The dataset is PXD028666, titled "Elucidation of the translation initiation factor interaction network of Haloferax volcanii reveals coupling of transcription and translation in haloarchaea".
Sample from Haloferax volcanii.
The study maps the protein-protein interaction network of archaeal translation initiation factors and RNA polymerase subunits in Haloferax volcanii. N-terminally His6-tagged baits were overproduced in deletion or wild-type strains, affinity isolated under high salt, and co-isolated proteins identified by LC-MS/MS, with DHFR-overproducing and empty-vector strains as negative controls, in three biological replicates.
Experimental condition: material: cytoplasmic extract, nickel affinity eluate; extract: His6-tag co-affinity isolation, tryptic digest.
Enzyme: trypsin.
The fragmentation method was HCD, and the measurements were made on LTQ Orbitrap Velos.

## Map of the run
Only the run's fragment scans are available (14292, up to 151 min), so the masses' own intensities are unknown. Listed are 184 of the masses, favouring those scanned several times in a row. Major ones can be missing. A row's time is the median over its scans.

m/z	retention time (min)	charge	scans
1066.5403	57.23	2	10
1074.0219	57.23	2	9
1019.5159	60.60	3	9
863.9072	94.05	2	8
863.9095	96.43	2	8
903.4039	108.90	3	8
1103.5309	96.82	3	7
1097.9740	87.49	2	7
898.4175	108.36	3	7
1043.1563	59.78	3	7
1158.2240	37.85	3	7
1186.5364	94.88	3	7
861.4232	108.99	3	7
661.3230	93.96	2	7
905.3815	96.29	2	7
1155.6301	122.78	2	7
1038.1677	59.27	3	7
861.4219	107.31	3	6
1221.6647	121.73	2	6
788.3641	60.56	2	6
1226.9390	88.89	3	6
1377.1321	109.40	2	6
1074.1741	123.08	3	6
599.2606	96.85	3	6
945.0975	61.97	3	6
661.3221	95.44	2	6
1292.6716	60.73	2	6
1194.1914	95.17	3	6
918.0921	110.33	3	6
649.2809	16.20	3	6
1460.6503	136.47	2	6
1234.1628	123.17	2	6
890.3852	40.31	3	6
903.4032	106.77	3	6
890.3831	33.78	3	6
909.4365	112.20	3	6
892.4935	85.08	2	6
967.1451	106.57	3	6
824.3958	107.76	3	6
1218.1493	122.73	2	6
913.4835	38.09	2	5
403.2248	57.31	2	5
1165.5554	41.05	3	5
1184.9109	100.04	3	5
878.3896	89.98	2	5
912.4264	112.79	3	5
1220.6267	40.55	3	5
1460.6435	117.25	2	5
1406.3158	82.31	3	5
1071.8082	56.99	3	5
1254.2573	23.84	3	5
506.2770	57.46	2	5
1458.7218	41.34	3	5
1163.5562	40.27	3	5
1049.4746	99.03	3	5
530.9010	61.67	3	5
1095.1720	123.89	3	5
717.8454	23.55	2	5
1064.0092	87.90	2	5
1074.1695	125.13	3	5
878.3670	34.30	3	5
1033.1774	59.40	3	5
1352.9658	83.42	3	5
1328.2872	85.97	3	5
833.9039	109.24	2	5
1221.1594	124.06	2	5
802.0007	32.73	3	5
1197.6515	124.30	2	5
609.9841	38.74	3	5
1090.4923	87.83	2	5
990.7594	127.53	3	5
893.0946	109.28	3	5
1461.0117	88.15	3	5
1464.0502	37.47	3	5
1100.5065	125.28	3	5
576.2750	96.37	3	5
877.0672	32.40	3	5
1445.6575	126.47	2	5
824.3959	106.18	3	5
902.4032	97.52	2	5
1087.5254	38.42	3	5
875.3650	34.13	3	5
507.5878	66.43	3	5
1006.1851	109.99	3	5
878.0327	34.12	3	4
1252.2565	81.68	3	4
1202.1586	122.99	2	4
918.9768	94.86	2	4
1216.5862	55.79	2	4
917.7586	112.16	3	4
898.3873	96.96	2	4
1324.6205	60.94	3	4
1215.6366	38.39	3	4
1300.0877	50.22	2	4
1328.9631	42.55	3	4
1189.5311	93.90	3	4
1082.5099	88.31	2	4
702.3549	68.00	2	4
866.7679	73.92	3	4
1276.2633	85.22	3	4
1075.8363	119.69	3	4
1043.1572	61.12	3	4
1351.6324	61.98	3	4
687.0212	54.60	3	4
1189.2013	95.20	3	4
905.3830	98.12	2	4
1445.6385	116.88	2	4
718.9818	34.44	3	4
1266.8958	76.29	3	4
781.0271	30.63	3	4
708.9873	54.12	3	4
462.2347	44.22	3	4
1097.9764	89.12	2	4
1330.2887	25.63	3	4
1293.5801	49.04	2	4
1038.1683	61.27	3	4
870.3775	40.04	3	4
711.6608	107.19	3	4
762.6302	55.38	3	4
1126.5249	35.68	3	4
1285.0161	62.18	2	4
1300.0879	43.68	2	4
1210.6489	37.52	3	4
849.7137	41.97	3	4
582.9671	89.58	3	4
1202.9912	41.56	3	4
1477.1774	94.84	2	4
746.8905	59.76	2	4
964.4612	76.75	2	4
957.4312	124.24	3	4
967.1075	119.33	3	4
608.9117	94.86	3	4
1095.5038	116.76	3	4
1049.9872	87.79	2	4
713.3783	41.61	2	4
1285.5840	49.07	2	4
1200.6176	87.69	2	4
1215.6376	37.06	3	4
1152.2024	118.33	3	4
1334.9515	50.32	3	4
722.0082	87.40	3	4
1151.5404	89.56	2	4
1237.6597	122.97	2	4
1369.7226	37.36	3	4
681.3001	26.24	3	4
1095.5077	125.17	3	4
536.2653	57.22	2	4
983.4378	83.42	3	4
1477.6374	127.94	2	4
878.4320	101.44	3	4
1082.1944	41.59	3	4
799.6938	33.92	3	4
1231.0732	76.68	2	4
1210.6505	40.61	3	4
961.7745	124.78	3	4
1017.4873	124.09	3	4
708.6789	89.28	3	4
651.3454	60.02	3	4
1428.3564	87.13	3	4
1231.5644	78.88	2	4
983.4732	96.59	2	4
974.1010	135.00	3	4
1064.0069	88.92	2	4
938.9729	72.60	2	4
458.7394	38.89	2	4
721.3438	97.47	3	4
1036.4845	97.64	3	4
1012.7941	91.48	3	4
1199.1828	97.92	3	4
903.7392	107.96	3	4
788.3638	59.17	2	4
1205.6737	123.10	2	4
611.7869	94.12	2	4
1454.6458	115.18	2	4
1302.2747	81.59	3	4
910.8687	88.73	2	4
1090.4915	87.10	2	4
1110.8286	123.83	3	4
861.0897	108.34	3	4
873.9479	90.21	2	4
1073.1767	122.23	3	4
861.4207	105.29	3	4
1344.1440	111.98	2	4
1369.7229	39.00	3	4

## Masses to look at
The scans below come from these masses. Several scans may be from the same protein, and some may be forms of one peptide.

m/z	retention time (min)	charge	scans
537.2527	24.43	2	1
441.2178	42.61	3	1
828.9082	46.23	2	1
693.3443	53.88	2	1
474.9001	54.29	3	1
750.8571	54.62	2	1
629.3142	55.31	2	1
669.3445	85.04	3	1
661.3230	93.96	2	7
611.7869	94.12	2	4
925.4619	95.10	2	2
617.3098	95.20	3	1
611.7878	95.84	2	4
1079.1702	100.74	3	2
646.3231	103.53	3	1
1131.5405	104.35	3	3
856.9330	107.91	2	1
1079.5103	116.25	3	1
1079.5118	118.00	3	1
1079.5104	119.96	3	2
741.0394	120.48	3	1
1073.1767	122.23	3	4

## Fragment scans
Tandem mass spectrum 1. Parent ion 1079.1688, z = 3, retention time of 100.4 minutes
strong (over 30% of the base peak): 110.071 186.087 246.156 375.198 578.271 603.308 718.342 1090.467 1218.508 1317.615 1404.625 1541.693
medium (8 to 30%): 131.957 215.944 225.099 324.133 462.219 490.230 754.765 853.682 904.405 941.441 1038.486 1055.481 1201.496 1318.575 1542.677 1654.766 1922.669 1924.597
Fragment matches:
- 110.071: imm(H)
- 186.087: b2
- 225.099: SH internal
- 246.156: y2
- 375.198: y3
- 462.219: b9-18^2+
- 490.230: y4
- 578.271: b6
- 603.308: y5
- 718.342: y6
- 904.405: y8
- 941.441: b9
- 1055.481: b10
- 1090.467: y10
- 1201.496: y11-17
- 1218.508: y11
- 1317.615: y12
- 1404.625: y13
- 1541.693: y14
- 1654.766: y15
Proposed peptide: ANPSHASLYNALQDVLHSVQGEADDLDEAR
Chance of being right: 0.90
Protein: Translation initiation factor eIF-2B (FQA18_04565, A0A6C0UW22)

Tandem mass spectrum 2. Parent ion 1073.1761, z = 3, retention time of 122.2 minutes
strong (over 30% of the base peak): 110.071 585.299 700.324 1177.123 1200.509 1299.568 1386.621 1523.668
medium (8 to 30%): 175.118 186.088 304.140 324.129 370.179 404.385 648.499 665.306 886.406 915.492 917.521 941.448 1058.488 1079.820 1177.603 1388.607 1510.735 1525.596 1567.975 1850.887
Fragment matches:
- 110.071: imm(H)
- 175.118: y1
- 186.088: b2
- 370.179: b4
- 585.299: y5
- 665.306: b7
- 700.324: y6
- 886.406: y8
- 941.448: b9
- 1200.509: y11
- 1299.568: y12
- 1386.621: y13
- 1523.668: y14
- 1850.887: y17
Proposed peptide: ANPSHASLYNALQDVLHSVQGEADDLD(-18.01)EAR
Chance of being right: 0.25
Next best: ANPSHASLYNALQDVLHSVQGEADDLDE(-18.01)AR (0.10)
Protein: Translation initiation factor eIF-2B (FQA18_04565, A0A6C0UW22), if the peptide is right

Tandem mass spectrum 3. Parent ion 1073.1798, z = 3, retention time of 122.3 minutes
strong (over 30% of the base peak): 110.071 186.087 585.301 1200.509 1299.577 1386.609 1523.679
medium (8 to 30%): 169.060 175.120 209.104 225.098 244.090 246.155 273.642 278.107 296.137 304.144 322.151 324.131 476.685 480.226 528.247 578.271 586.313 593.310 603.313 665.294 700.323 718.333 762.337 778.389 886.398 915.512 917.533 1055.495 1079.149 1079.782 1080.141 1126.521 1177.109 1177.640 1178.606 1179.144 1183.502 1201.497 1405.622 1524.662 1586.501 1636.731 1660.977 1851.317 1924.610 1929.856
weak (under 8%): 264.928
Fragment matches: -
Proposed peptide: no peptide assigned

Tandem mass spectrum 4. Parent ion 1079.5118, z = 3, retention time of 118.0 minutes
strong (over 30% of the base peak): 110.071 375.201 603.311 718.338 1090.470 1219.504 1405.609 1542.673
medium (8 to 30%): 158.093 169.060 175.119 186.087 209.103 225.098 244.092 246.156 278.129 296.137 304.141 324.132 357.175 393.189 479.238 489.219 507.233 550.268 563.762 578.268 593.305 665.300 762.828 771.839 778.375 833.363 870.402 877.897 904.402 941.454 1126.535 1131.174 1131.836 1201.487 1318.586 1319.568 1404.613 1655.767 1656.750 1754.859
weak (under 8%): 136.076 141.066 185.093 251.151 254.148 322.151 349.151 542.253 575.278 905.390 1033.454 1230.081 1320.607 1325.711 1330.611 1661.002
Compared with scan 1, this peptide measures about 1.03 Da heavier. The peaks in common include scan 1's b6, b9, y2, y3, y5, y6, y8 and y10. Moved by the same mass: scan 1's y15 to 1655.767.
Fragment matches:
- 110.071: imm(H)
- 136.076: imm(Y)
- 158.093: a2
- 169.060: b2-17
- 175.119: y1
- 185.093: PS internal
- 186.087: b2
- 209.103: HA internal
- 225.098: SH internal
- 244.092: QD internal
- 246.156: y2
- 251.151: LH internal
- 296.137: SHA internal
- 304.141: PSH-18 internal
- 322.151: PSH internal
- 349.151: YNA internal
- 357.175: LQD internal
- 375.201: y3
- 393.189: PSHA internal
- 479.238: a5
- 489.219: b5-18
- 507.233: b5
- 563.762: b11^2+
- 578.268: b6
- 593.305: PSHASL internal
- 603.311: y5
- 665.300: b7
- 718.338: y6
- 762.828: y14-18^2+
- 771.839: y14^2+
- 778.375: b8
- 833.363: y7
- 904.402: y8
- 941.454: b9
- 1033.454: y9
- 1090.470: y10
- 1126.535: b11
- 1201.487: y11-18
- 1219.504: y11
- 1230.081: y22^2+
- 1318.586: y12
- 1405.609: y13
- 1542.673: y14
- 1655.767: y15
Proposed peptide: ANPSHASLYNALQDVLHSVQ(+0.98)GEADDLDEAR
Chance of being right: 0.99
Protein: Translation initiation factor eIF-2B (FQA18_04565, A0A6C0UW22)

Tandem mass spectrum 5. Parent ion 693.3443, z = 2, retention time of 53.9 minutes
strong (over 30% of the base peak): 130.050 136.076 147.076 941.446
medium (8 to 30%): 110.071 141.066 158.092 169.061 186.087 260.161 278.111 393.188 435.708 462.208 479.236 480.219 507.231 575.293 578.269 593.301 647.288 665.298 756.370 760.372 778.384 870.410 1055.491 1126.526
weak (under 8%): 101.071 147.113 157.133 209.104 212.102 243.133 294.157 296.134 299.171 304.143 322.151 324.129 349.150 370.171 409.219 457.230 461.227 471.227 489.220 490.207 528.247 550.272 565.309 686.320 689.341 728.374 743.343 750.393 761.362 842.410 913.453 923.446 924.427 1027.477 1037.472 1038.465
Relative to scan 1, this peptide measures about 1849.81 Da lighter. The peaks in common include scan 1's b2, b6, b9 and b10.
Fragment matches:
- 101.071: imm(Q)
- 110.071: imm(H)
- 130.050: y1-17
- 136.076: imm(Y)
- 147.076: y1
- 158.092: a2
- 169.061: b2-17
- 186.087: b2
- 209.104: HA internal
- 212.102: NP internal
- 243.133: y2-17
- 260.161: y2
- 278.111: YN internal
- 296.134: SHA internal
- 299.171: NAL internal
- 304.143: PSH-18 internal
- 322.151: PSH internal
- 349.150: YNA internal
- 370.171: b4
- 393.188: PSHA internal
- 409.219: HASL internal
- 471.227: b9^2+
- 479.236: a5
- 480.219: PSHAS internal
- 489.220: b5-18
- 490.207: b5-17
- 507.231: b5
- 528.247: b10^2+
- 550.272: a6
- 578.269: b6
- 593.301: PSHASL internal
- 647.288: b7-18
- 665.298: b7
- 750.393: a8
- 760.372: b8-18
- 761.362: b8-17
- 778.384: b8
- 913.453: a9
- 924.427: b9-17
- 941.446: b9
- 1037.472: b10-18
- 1038.465: b10-17
- 1055.491: b10
- 1126.526: b11
Proposed peptide: ANPSHASLYNALQ
Chance of being right: 0.99
Protein: Translation initiation factor eIF-2B (FQA18_04565, A0A6C0UW22)

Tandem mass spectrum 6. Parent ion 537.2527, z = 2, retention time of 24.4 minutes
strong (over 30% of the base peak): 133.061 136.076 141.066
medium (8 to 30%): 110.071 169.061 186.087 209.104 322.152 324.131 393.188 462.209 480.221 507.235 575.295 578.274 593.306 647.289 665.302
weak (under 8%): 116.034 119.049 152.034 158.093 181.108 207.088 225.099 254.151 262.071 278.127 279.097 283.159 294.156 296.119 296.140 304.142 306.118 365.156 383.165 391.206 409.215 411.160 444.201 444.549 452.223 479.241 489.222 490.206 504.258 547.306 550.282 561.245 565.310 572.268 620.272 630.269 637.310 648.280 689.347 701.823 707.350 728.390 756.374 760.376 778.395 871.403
Relative to scan 5, the neutral mass is about 312.18 Da lighter. Recurring here: that scan's b2, b5, b6, b7 and b8.
Fragment matches:
- 110.071: imm(H)
- 116.034: y1-17
- 133.061: y1
- 136.076: imm(Y)
- 158.093: a2
- 169.061: b2-17
- 181.108: HA-28 internal
- 186.087: b2
- 207.088: SH-18 internal
- 209.104: HA internal
- 225.099: SH internal
- 279.097: y2-17
- 296.119: y2
- 304.142: PSH-18 internal
- 322.152: PSH internal
- 393.188: PSHA internal
- 409.215: y3
- 479.241: a5
- 480.221: PSHAS internal
- 489.222: b5-18
- 490.206: b5-17
- 507.235: b5
- 561.245: b6-17
- 578.274: b6
- 593.306: PSHASL internal
- 637.310: a7
- 647.289: b7-18
- 648.280: b7-17
- 665.302: b7
- 760.376: b8-18
- 778.395: b8
- 871.403: y8-17
Proposed peptide: ANPSHASLYN
Chance of being right: 0.99
Protein: Translation initiation factor eIF-2B (FQA18_04565, A0A6C0UW22)

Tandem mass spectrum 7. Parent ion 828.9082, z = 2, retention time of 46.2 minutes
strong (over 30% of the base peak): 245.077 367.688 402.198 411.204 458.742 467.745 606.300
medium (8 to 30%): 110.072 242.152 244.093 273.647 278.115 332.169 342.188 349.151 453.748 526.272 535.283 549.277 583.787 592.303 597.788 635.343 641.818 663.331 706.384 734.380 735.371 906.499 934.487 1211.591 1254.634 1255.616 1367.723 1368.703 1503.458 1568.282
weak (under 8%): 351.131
Fragment matches:
- 110.072: imm(H)
- 244.093: y2-18
- 245.077: y2-17
- 278.115: YN internal
- 342.188: b3
- 349.151: YNA internal
- 367.688: b7^2+
- 402.198: b8-18^2+
- 411.204: b8^2+
- 458.742: b9-18^2+
- 467.745: b9^2+
- 526.272: b5
- 549.277: b10^2+
- 597.788: b11-17^2+
- 606.300: b11^2+
- 641.818: b12^2+
- 663.331: b6
- 934.487: b9
- 1211.591: b11
Proposed peptide: RANPSHASLYNALQD
Chance of being right: 0.99
Protein: Translation initiation factor eIF-2B (FQA18_04565, A0A6C0UW22)

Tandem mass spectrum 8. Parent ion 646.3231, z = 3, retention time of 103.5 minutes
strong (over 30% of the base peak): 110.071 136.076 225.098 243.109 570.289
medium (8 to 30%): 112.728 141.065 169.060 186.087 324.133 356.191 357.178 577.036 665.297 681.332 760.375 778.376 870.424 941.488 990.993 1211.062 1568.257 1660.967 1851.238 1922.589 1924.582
Relative to scan 5, this peptide measures about 551.27 Da heavier. The peaks in common include that scan's b2, b7 and b8.
Fragment matches:
- 110.071: imm(H)
- 136.076: imm(Y)
- 169.060: b2-17
- 186.087: b2
- 225.098: y2-18
- 243.109: y2
- 356.191: y3
- 357.178: LQD internal
- 570.289: y5
- 665.297: b7
- 681.332: y6-17
- 760.375: b8-18
- 778.376: b8
Proposed peptide: ANPSHASLYNALQDVLHS
Chance of being right: 0.90
Protein: Translation initiation factor eIF-2B (FQA18_04565, A0A6C0UW22)

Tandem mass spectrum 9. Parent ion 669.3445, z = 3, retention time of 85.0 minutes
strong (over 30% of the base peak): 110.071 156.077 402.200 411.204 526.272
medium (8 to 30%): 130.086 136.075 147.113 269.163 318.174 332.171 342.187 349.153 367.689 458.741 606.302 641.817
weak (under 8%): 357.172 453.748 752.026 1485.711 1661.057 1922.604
Compared with scan 7, the neutral mass is about 349.21 Da heavier. Recurring here: scan 7's b3, b5, b7^2+, b8^2+, b11^2+ and b12^2+.
Fragment matches:
- 110.071: imm(H)
- 136.075: imm(Y)
- 156.077: y1
- 269.163: y2
- 332.171: b6^2+
- 342.187: b3
- 349.153: YNA internal
- 367.689: b7^2+
- 402.200: b8-18^2+
- 411.204: b8^2+
- 458.741: b9-18^2+
- 526.272: b5
- 606.302: b11^2+
- 641.817: b12^2+
Proposed peptide: RANPSHASLYNALQDVLH
Chance of being right: 0.99
Protein: Translation initiation factor eIF-2B (FQA18_04565, A0A6C0UW22)

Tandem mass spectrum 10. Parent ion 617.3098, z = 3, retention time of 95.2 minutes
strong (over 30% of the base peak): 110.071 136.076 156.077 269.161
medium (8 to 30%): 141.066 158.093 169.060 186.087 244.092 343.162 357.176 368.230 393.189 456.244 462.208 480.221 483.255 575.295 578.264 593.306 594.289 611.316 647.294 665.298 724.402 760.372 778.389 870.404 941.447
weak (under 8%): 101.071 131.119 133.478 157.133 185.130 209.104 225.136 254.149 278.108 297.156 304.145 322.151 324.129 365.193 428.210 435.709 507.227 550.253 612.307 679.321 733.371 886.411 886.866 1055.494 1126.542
Against scan 8, this peptide measures about 87.04 Da lighter. Recurring here: scan 8's b2, b7 and b8. Shifted by that mass: scan 8's y5 to 483.255 (y4 here).
Fragment matches:
- 101.071: imm(Q)
- 110.071: imm(H)
- 136.076: imm(Y)
- 156.077: y1
- 157.133: AL-28 internal
- 158.093: a2
- 169.060: b2-17
- 185.130: AL internal
- 186.087: b2
- 209.104: HA internal
- 244.092: QD internal
- 269.161: y2
- 297.156: y5-18^2+
- 322.151: PSH internal
- 343.162: QDV internal
- 357.176: LQD internal
- 368.230: y3
- 393.189: PSHA internal
- 456.244: LQDV internal
- 480.221: PSHAS internal
- 483.255: y4
- 507.227: b5
- 578.264: b6
- 593.306: y10^2+
- 594.289: y5-17
- 611.316: y5
- 647.294: b7-18
- 665.298: b7
- 724.402: y6
- 760.372: b8-18
- 778.389: b8
- 941.447: b9
- 1055.494: b10
- 1126.542: b11
Proposed peptide: ANPSHASLYNALQDVLH
Chance of being right: 0.99
Protein: Translation initiation factor eIF-2B (FQA18_04565, A0A6C0UW22)

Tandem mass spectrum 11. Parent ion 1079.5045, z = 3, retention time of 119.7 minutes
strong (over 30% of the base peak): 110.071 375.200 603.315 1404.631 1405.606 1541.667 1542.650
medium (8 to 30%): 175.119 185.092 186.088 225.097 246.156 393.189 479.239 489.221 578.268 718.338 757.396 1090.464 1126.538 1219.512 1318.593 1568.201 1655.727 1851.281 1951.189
The same precursor as scan 4, but 2 min later. Shared peaks include scan 4's y3, y5, y6, y10, y11, y12, y13 and y14.
Fragment matches:
- 110.071: imm(H)
- 175.119: y1
- 185.092: PS internal
- 186.088: b2
- 225.097: SH internal
- 246.156: y2
- 375.200: y3
- 393.189: PSHA internal
- 489.221: b5-18
- 578.268: b6
- 603.315: y5
- 718.338: y6
- 1090.464: y10
- 1126.538: b11
- 1219.512: y11
- 1318.593: y12
- 1405.606: y13
- 1542.650: y14
- 1655.727: y15
Proposed peptide: ANPSHASLYNALQDVLHSVQ(+0.98)GEADDLDEAR
Chance of being right: 0.85
Protein: Translation initiation factor eIF-2B (FQA18_04565, A0A6C0UW22)

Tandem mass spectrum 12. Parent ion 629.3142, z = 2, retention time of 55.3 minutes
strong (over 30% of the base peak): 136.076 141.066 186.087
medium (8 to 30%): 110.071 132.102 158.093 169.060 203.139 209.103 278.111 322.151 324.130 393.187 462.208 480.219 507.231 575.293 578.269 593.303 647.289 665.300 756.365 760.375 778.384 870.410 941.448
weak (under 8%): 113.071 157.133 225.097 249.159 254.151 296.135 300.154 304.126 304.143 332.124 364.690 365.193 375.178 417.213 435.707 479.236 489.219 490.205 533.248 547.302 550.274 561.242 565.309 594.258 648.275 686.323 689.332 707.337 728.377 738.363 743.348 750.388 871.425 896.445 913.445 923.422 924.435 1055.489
Relative to scan 5, this peptide measures about 128.06 Da lighter. Recurring here: scan 5's b2, b5, b6, b7, b8, b9 and b10. Moved by the same mass: that scan's y2 to 132.102 (y1 here).
Fragment matches:
- 110.071: imm(H)
- 132.102: y1
- 136.076: imm(Y)
- 158.093: a2
- 169.060: b2-17
- 186.087: b2
- 203.139: y2
- 209.103: HA internal
- 225.097: SH internal
- 296.135: SHA internal
- 300.154: y3-17
- 322.151: PSH internal
- 393.187: PSHA internal
- 479.236: a5
- 480.219: PSHAS internal
- 489.219: b5-18
- 490.205: b5-17
- 507.231: b5
- 550.274: a6
- 561.242: b6-17
- 578.269: b6
- 593.303: PSHASL internal
- 647.289: b7-18
- 648.275: b7-17
- 665.300: b7
- 750.388: a8
- 760.375: b8-18
- 778.384: b8
- 871.425: y8-17
- 941.448: b9
- 1055.489: b10
Proposed peptide: ANPSHASLYNAL
Chance of being right: 0.99
Protein: Translation initiation factor eIF-2B (FQA18_04565, A0A6C0UW22)

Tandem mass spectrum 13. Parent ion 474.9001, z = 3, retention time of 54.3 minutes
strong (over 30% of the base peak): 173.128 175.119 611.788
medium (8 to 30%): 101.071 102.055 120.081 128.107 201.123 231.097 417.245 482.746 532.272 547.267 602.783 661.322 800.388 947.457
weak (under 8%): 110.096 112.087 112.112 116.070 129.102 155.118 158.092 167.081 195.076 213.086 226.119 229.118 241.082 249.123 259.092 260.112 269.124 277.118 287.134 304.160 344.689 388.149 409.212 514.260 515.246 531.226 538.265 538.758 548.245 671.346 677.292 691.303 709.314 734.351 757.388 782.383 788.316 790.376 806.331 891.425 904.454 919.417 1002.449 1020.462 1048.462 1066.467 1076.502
Fragment matches:
- 102.055: imm(E)
- 112.087: imm(R-17)
- 120.081: imm(F)
- 158.092: y1-17
- 173.128: a2
- 175.119: y1
- 201.123: b2
- 229.118: VE internal
- 231.097: EE-28 internal
- 241.082: EE-18 internal
- 249.123: EF-28 internal
- 259.092: EE internal
- 277.118: EF internal
- 287.134: y2-17
- 304.160: y2
- 344.689: y5^2+
- 409.212: y6^2+
- 417.245: y3
- 482.746: y7^2+
- 514.260: y4-18
- 515.246: y4-17
- 532.272: y4
- 538.265: y8-18^2+
- 538.758: y8-17^2+
- 547.267: y8^2+
- 548.245: FERD internal
- 602.783: y9-18^2+
- 611.788: y9^2+
- 661.322: y10^2+
- 671.346: y5-17
- 800.388: y6-17
- 891.425: b7
- 947.457: y7-17
- 1076.502: y8-17
Proposed peptide: TVEEFERDLER
Chance of being right: 0.99
Protein: Translation initiation factor eIF-2B (FQA18_04565, A0A6C0UW22)

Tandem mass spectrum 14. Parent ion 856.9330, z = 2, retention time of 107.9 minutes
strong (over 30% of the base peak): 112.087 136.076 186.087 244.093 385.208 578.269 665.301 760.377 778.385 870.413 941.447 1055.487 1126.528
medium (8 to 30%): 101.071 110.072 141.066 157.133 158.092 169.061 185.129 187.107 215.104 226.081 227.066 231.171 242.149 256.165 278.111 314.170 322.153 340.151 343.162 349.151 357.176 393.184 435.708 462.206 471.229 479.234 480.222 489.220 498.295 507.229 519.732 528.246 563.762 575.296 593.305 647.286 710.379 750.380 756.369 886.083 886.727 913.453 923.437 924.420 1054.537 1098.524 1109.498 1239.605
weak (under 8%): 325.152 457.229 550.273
Compared with scan 10, the neutral mass is about 137.06 Da lighter. The peaks in common include scan 10's b2, b5, b6, b7, b8, b9, b10 and b11. Shifted by that mass: scan 10's y3 to 231.171 (y2 here).
Fragment matches:
- 101.071: imm(Q)
- 110.072: imm(H)
- 136.076: imm(Y)
- 157.133: AL-28 internal
- 158.092: a2
- 169.061: b2-17
- 185.129: AL internal
- 186.087: b2
- 187.107: DV-28 internal
- 215.104: DV internal
- 231.171: y2
- 242.149: LQ internal
- 244.093: QD internal
- 278.111: YN internal
- 322.153: PSH internal
- 343.162: QDV internal
- 349.151: YNA internal
- 357.176: LQD internal
- 457.229: y4-17
- 471.229: b9^2+
- 479.234: a5
- 480.222: PSHAS internal
- 489.220: b5-18
- 507.229: b5
- 519.732: b10-17^2+
- 528.246: b10^2+
- 550.273: a6
- 563.762: b11^2+
- 578.269: b6
- 593.305: PSHASL internal
- 647.286: b7-18
- 665.301: b7
- 760.377: b8-18
- 778.385: b8
- 913.453: a9
- 923.437: b9-18
- 924.420: b9-17
- 941.447: b9
- 1055.487: b10
- 1109.498: b11-17
- 1126.528: b11
- 1239.605: b12
Proposed peptide: ANPSHASLYNALQDVL
Chance of being right: 0.99
Protein: Translation initiation factor eIF-2B (FQA18_04565, A0A6C0UW22)

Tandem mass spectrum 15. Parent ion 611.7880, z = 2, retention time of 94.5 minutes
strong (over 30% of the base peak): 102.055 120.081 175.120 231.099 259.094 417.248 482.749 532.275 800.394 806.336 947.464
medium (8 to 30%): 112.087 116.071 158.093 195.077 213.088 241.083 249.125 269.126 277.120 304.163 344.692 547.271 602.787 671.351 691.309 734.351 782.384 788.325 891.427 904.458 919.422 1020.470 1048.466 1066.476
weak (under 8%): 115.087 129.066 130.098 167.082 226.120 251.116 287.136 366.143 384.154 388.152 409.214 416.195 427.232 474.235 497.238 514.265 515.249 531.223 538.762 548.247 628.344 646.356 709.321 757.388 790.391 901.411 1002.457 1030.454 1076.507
Against scan 13, this peptide measures about 200.12 Da lighter. The peaks in common include scan 13's y1, y2, y3, y4, y5^2+, y6^2+, y7^2+ and y8^2+. Shifted by that mass: scan 13's b7 to 691.309 (b5 here).
Fragment matches:
- 102.055: a1
- 112.087: imm(R-17)
- 120.081: imm(F)
- 158.093: y1-17
- 175.120: y1
- 231.099: a2
- 241.083: b2-18
- 249.125: EF-28 internal
- 259.094: b2
- 277.120: EF internal
- 287.136: y2-17
- 304.163: y2
- 344.692: y5^2+
- 388.152: b3-18
- 409.214: y6^2+
- 417.248: y3
- 474.235: y7-17^2+
- 482.749: y7^2+
- 514.265: y4-18
- 515.249: y4-17
- 532.275: y4
- 538.762: y8-17^2+
- 547.271: y8^2+
- 548.247: FERD internal
- 602.787: p-18^2+
- 671.351: y5-17
- 691.309: b5
- 788.325: b6-18
- 800.394: y6-17
- 806.336: b6
- 891.427: a7
- 901.411: b7-18
- 919.422: b7
- 947.464: y7-17
- 1020.470: a8
- 1030.454: b8-18
- 1048.466: b8
- 1076.507: y8-17
Proposed peptide: EEFERDLER
Chance of being right: 0.99
Protein: Translation initiation factor eIF-2B (FQA18_04565, A0A6C0UW22)

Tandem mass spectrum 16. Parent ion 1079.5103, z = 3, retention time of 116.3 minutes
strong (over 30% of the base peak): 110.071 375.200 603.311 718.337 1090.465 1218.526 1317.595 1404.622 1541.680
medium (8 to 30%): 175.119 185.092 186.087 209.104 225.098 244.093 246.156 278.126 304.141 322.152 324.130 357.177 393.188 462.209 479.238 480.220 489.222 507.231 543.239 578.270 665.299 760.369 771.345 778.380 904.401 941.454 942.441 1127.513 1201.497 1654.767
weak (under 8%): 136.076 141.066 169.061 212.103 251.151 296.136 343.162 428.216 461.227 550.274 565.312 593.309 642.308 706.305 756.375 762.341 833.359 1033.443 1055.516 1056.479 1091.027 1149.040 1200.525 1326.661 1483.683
The same precursor as scan 4, but 2 min earlier. A modification may sit on another residue here, which would move the fragments between the two sites. Recurring here: that scan's y2, y3, y5, y6, y7, y8, y9 and y10.
Fragment matches:
- 110.071: imm(H)
- 136.076: imm(Y)
- 169.061: b2-17
- 175.119: y1
- 185.092: PS internal
- 186.087: b2
- 209.104: HA internal
- 212.103: NP internal
- 225.098: SH internal
- 244.093: QD internal
- 246.156: y2
- 251.151: LH internal
- 278.126: SHA-18 internal
- 296.136: SHA internal
- 304.141: PSH-18 internal
- 322.152: PSH internal
- 343.162: QDV internal
- 357.177: LQD internal
- 375.200: y3
- 393.188: PSHA internal
- 428.216: N(+0.98)ALQ internal
- 479.238: a5
- 480.220: PSHAS internal
- 489.222: b5-18
- 507.231: b5
- 550.274: a6
- 578.270: b6
- 593.309: PSHASL internal
- 603.311: y5
- 665.299: b7
- 718.337: y6
- 760.369: b8-18
- 762.341: y14-18^2+
- 771.345: y14^2+
- 778.380: b8
- 833.359: y7
- 904.401: y8
- 941.454: b9
- 1033.443: y9
- 1055.516: y19^2+
- 1056.479: b10
- 1090.465: y10
- 1091.027: y20^2+
- 1127.513: b11
- 1200.525: y11-18
- 1201.497: y11-17
- 1218.526: y11
- 1317.595: y12
- 1404.622: y13
- 1483.683: b14
- 1541.680: y14
- 1654.767: y15
Proposed peptide: ANPSHASLYN(+0.98)ALQDVLHSVQGEADDLDEAR
Chance of being right: 0.98
Protein: Translation initiation factor eIF-2B (FQA18_04565, A0A6C0UW22)

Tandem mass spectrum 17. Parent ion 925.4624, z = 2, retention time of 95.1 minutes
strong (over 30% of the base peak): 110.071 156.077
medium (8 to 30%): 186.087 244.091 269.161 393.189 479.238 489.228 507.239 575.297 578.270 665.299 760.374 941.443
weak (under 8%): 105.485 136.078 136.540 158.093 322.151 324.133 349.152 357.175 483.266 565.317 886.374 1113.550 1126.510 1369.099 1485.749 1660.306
Same neutral mass as scan 10, in a different charge state and at about the same time. The peaks in common include scan 10's b2, b5, b6, b7, b9, y1 and y2.
Fragment matches:
- 110.071: imm(H)
- 136.078: imm(Y)
- 156.077: y1
- 158.093: a2
- 186.087: b2
- 244.091: QD internal
- 269.161: y2
- 322.151: PSH internal
- 349.152: YNA internal
- 357.175: LQD internal
- 393.189: PSHA internal
- 479.238: a5
- 489.228: b5-18
- 507.239: b5
- 578.270: b6
- 665.299: b7
- 760.374: b8-18
- 941.443: b9
- 1126.510: b11
Proposed peptide: ANPSHASLYNALQDVLH
Chance of being right: 0.99
Protein: Translation initiation factor eIF-2B (FQA18_04565, A0A6C0UW22)

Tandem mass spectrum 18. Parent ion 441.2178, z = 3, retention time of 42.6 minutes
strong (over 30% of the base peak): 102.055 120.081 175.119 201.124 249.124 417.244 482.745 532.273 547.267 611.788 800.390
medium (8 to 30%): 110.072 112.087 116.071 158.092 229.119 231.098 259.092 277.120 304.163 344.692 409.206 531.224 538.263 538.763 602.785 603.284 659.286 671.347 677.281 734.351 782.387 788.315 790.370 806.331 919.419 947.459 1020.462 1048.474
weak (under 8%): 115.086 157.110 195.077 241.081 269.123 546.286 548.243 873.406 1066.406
Against scan 15, the neutral mass is about 99.07 Da heavier. Recurring here: scan 15's y1, y2, y3, y4, y5^2+, y6^2+, y7^2+ and y8^2+. Moved by the same mass: that scan's b5 to 790.370 (b6 here).
Fragment matches:
- 102.055: imm(E)
- 112.087: imm(R-17)
- 120.081: imm(F)
- 157.110: y1-18
- 158.092: y1-17
- 175.119: y1
- 201.124: a2
- 229.119: b2
- 231.098: EE-28 internal
- 241.081: EE-18 internal
- 249.124: EF-28 internal
- 259.092: EE internal
- 277.120: EF internal
- 304.163: y2
- 344.692: y5^2+
- 409.206: y6^2+
- 417.244: y3
- 482.745: y7^2+
- 532.273: y4
- 538.263: y8-18^2+
- 538.763: y8-18^2+ iso1
- 547.267: y8^2+
- 548.243: FERD internal
- 602.785: y9-18^2+
- 603.284: y9-18^2+ iso1
- 611.788: y9^2+
- 671.347: y5-17
- 790.370: b6
- 800.390: y6-17
- 947.459: y7-17
Proposed peptide: VEEFERDLER
Chance of being right: 0.99
Protein: Translation initiation factor eIF-2B (FQA18_04565, A0A6C0UW22)

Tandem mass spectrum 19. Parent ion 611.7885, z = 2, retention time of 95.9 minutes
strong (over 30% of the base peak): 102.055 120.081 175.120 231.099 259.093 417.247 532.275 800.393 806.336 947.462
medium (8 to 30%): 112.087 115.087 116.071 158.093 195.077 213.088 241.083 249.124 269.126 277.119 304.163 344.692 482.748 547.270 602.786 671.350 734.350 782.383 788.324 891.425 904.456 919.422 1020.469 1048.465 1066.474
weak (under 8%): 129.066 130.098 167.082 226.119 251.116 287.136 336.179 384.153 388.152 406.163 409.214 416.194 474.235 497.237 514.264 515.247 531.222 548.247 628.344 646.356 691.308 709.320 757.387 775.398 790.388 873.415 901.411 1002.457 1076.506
Same precursor as scan 15. Shared peaks include that scan's y1, y2, y3, y4, y5^2+, y6^2+, y7^2+ and y8^2+.
Fragment matches:
- 102.055: a1
- 112.087: imm(R-17)
- 120.081: imm(F)
- 158.093: y1-17
- 175.120: y1
- 231.099: a2
- 241.083: b2-18
- 249.124: EF-28 internal
- 259.093: b2
- 277.119: EF internal
- 287.136: y2-17
- 304.163: y2
- 336.179: y5-17^2+
- 344.692: y5^2+
- 388.152: b3-18
- 406.163: b3
- 409.214: y6^2+
- 417.247: y3
- 474.235: y7-17^2+
- 482.748: y7^2+
- 514.264: y4-18
- 515.247: y4-17
- 532.275: y4
- 547.270: y8^2+
- 548.247: FERD internal
- 602.786: p-18^2+
- 671.350: y5-17
- 691.308: b5
- 788.324: b6-18
- 800.393: y6-17
- 806.336: b6
- 891.425: a7
- 901.411: b7-18
- 919.422: b7
- 947.462: y7-17
- 1020.469: a8
- 1048.465: b8
- 1076.506: y8-17
Proposed peptide: EEFERDLER
Chance of being right: 0.99
Protein: Translation initiation factor eIF-2B (FQA18_04565, A0A6C0UW22)

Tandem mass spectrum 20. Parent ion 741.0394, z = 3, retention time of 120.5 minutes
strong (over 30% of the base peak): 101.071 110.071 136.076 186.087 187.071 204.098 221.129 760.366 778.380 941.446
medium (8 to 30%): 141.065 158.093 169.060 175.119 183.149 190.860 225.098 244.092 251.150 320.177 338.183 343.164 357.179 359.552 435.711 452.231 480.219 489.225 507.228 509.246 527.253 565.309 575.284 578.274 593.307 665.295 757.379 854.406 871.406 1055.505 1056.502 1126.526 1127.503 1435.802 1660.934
Compared with scan 8, this peptide measures about 284.15 Da heavier. The peaks in common include scan 8's b2, b7 and b8. Shifted by that mass: that scan's y2 to 527.253 (y5 here).
Fragment matches:
- 101.071: imm(Q)
- 110.071: imm(H)
- 136.076: imm(Y)
- 158.093: a2
- 169.060: b2-17
- 186.087: b2
- 187.071: y2-17
- 204.098: y2
- 225.098: SH internal
- 244.092: QD internal
- 251.150: LH internal
- 338.183: LHS internal
- 357.179: LQD internal
- 480.219: PSHAS internal
- 489.225: b5-18
- 507.228: b5
- 509.246: y5-18
- 527.253: y5
- 578.274: b6
- 593.307: PSHASL internal
- 665.295: b7
- 760.366: b8-18
- 778.380: b8
- 941.446: b9
- 1055.505: b10
- 1056.502: b10 iso1
- 1126.526: b11
Proposed peptide: ANPSHASLYNALQDVLHSVQG
Chance of being right: 0.99
Protein: Translation initiation factor eIF-2B (FQA18_04565, A0A6C0UW22)

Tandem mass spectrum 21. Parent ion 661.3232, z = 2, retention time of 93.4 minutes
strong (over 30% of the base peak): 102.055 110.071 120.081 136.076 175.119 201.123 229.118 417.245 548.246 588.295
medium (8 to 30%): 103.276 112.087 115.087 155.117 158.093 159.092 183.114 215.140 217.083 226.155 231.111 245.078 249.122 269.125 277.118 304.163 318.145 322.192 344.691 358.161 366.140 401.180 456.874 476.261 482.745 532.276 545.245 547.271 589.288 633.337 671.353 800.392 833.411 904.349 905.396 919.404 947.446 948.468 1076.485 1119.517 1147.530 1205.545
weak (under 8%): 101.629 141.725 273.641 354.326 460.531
The same neutral mass as scan 18, at another charge, but 51 min later. The peaks in common include that scan's b2, y1, y2, y3, y4, y5^2+, y7^2+ and y8^2+.
Fragment matches:
- 102.055: imm(E)
- 112.087: imm(R-17)
- 120.081: imm(F)
- 158.093: y1-17
- 175.119: y1
- 201.123: a2
- 229.118: b2
- 249.122: EF-28 internal
- 277.118: EF internal
- 304.163: y2
- 344.691: y5^2+
- 358.161: b3
- 401.180: ERD internal
- 417.245: y3
- 482.745: y7^2+
- 532.276: y4
- 547.271: y8^2+
- 548.246: FERD internal
- 671.353: y5-17
- 800.392: y6-17
- 905.396: b7
- 947.446: y7-17
- 1076.485: y8-17
- 1147.530: b9
- 1205.545: y9-17
Proposed peptide: VEEFERDLER
Chance of being right: 0.99
Protein: Translation initiation factor eIF-2B (FQA18_04565, A0A6C0UW22)

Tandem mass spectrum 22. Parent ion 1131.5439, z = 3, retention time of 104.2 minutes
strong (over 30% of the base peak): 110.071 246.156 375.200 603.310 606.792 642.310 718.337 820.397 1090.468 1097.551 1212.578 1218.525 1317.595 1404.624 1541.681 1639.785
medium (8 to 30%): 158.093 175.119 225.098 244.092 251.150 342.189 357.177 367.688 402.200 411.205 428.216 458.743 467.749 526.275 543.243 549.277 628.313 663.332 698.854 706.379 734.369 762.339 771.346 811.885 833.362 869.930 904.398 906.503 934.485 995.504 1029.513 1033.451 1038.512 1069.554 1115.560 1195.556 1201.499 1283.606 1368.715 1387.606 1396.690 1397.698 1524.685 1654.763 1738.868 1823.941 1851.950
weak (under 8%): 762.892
Compared with scan 4, the neutral mass is about 156.10 Da heavier. Recurring here: that scan's y2, y3, y5, y6, y7, y8, y9 and y10. Shifted by that mass: that scan's b2 to 342.189 (b3 here), b5 to 663.332 (b6 here), b6 to 734.369 (b7 here), b8 to 934.485 (b9 here), b9 to 1097.551 (b10 here).
Fragment matches:
- 110.071: imm(H)
- 158.093: y1-17
- 175.119: y1
- 225.098: SH internal
- 244.092: QD internal
- 246.156: y2
- 251.150: LH internal
- 342.189: b3
- 357.177: LQD internal
- 367.688: b7^2+
- 375.200: y3
- 402.200: b8-18^2+
- 411.205: b8^2+
- 428.216: N(+0.98)ALQ internal
- 458.743: b9-18^2+
- 467.749: b9^2+
- 526.275: b5
- 549.277: b10^2+
- 603.310: y5
- 606.792: b11^2+
- 642.310: b12^2+
- 663.332: b6
- 698.854: b13^2+
- 706.379: a7
- 718.337: y6
- 734.369: b7
- 762.339: y14-18^2+
- 771.346: y14^2+
- 811.885: b15-17^2+
- 820.397: b15^2+
- 833.362: y7
- 869.930: b16^2+
- 904.398: y8
- 934.485: b9
- 1029.513: b19-18^2+
- 1033.451: y9
- 1038.512: b19^2+
- 1069.554: a10
- 1090.468: y10
- 1097.551: b10
- 1195.556: b11-17
- 1201.499: y11-17
- 1212.578: b11
- 1218.525: y11
- 1283.606: b12
- 1317.595: y12
- 1387.606: y13-17
- 1396.690: b13
- 1397.698: b13 iso1
- 1404.624: y13
- 1541.681: y14
- 1639.785: b15
- 1654.763: y15
- 1738.868: b16
- 1823.941: a17
- 1851.950: b17
Proposed peptide: RANPSHASLYN(+0.98)ALQDVLHSVQGEADDLDEAR
Chance of being right: 0.99
Protein: Translation initiation factor eIF-2B (FQA18_04565, A0A6C0UW22)

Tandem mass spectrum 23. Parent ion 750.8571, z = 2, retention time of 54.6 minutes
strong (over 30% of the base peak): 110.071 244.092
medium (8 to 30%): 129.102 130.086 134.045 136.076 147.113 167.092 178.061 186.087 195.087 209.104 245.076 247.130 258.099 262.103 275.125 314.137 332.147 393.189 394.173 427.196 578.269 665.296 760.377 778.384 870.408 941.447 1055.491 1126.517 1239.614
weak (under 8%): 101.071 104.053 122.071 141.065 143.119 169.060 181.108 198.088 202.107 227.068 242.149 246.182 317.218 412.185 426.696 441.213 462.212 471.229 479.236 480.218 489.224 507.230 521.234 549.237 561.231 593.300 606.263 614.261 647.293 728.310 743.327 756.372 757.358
Against scan 5, the neutral mass is about 115.03 Da heavier. Recurring here: scan 5's b5, b6, b7, b8, b9, b9^2+, b10 and b11. Shifted by that mass: scan 5's y1 to 262.103 (y2 here).
Fragment matches:
- 101.071: imm(Q)
- 110.071: imm(H)
- 134.045: y1
- 136.076: imm(Y)
- 169.060: b2-17
- 181.108: HA-28 internal
- 186.087: b2
- 209.104: HA internal
- 242.149: LQ internal
- 244.092: y2-18
- 245.076: y2-17
- 262.103: y2
- 393.189: PSHA internal
- 471.229: b9^2+
- 479.236: a5
- 480.218: PSHAS internal
- 489.224: b5-18
- 507.230: b5
- 578.269: b6
- 593.300: PSHASL internal
- 647.293: b7-18
- 665.296: b7
- 760.377: b8-18
- 778.384: b8
- 941.447: b9
- 1055.491: b10
- 1126.517: b11
- 1239.614: b12
Proposed peptide: ANPSHASLYNALQD
Chance of being right: 0.99
Protein: Translation initiation factor eIF-2B (FQA18_04565, A0A6C0UW22)

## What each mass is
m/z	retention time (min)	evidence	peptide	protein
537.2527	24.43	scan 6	ANPSHASLYN	Translation initiation factor eIF-2B (A0A6C0UW22)
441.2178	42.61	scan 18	VEEFERDLER	Translation initiation factor eIF-2B (A0A6C0UW22)
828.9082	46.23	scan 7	RANPSHASLYNALQD	Translation initiation factor eIF-2B (A0A6C0UW22)
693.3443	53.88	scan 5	ANPSHASLYNALQ	Translation initiation factor eIF-2B (A0A6C0UW22)
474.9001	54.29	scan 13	TVEEFERDLER	Translation initiation factor eIF-2B (A0A6C0UW22)
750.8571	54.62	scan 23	ANPSHASLYNALQD	Translation initiation factor eIF-2B (A0A6C0UW22)
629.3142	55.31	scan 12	ANPSHASLYNAL	Translation initiation factor eIF-2B (A0A6C0UW22)
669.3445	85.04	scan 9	RANPSHASLYNALQDVLH	Translation initiation factor eIF-2B (A0A6C0UW22)
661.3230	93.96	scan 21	VEEFERDLER	Translation initiation factor eIF-2B (A0A6C0UW22)
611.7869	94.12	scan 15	EEFERDLER	Translation initiation factor eIF-2B (A0A6C0UW22)
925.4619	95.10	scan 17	ANPSHASLYNALQDVLH	Translation initiation factor eIF-2B (A0A6C0UW22)
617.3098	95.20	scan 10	ANPSHASLYNALQDVLH	Translation initiation factor eIF-2B (A0A6C0UW22)
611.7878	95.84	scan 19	EEFERDLER	Translation initiation factor eIF-2B (A0A6C0UW22)
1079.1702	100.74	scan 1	ANPSHASLYNALQDVLHSVQGEADDLDEAR	Translation initiation factor eIF-2B (A0A6C0UW22)
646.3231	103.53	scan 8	ANPSHASLYNALQDVLHS	Translation initiation factor eIF-2B (A0A6C0UW22)
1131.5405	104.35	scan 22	RANPSHASLYN(+0.98)ALQDVLHSVQGEADDLDEAR	Translation initiation factor eIF-2B (A0A6C0UW22)
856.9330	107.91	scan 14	ANPSHASLYNALQDVL	Translation initiation factor eIF-2B (A0A6C0UW22)
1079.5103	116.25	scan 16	ANPSHASLYN(+0.98)ALQDVLHSVQGEADDLDEAR	Translation initiation factor eIF-2B (A0A6C0UW22)
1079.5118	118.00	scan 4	ANPSHASLYNALQDVLHSVQ(+0.98)GEADDLDEAR	Translation initiation factor eIF-2B (A0A6C0UW22)
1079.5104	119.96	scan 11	ANPSHASLYNALQDVLHSVQ(+0.98)GEADDLDEAR	Translation initiation factor eIF-2B (A0A6C0UW22)
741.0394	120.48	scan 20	ANPSHASLYNALQDVLHSVQG	Translation initiation factor eIF-2B (A0A6C0UW22)
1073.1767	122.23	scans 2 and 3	ANPSHASLYNALQDVLHSVQGEADDLD(-18.01)EAR (only a guess)	Translation initiation factor eIF-2B (A0A6C0UW22), if the peptide is right

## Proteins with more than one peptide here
- Scans 1, 4, 5, 6, 7, 8, 9, 10, 11, 12, 13, 14, 15, 16, 17, 18, 19, 20, 21, 22 and 23: 15 peptides of Translation initiation factor eIF-2B (FQA18_04565, A0A6C0UW22). These scans cover residues 38-48 and 55-85 of its 282 residues. Scan 2 may belong here too.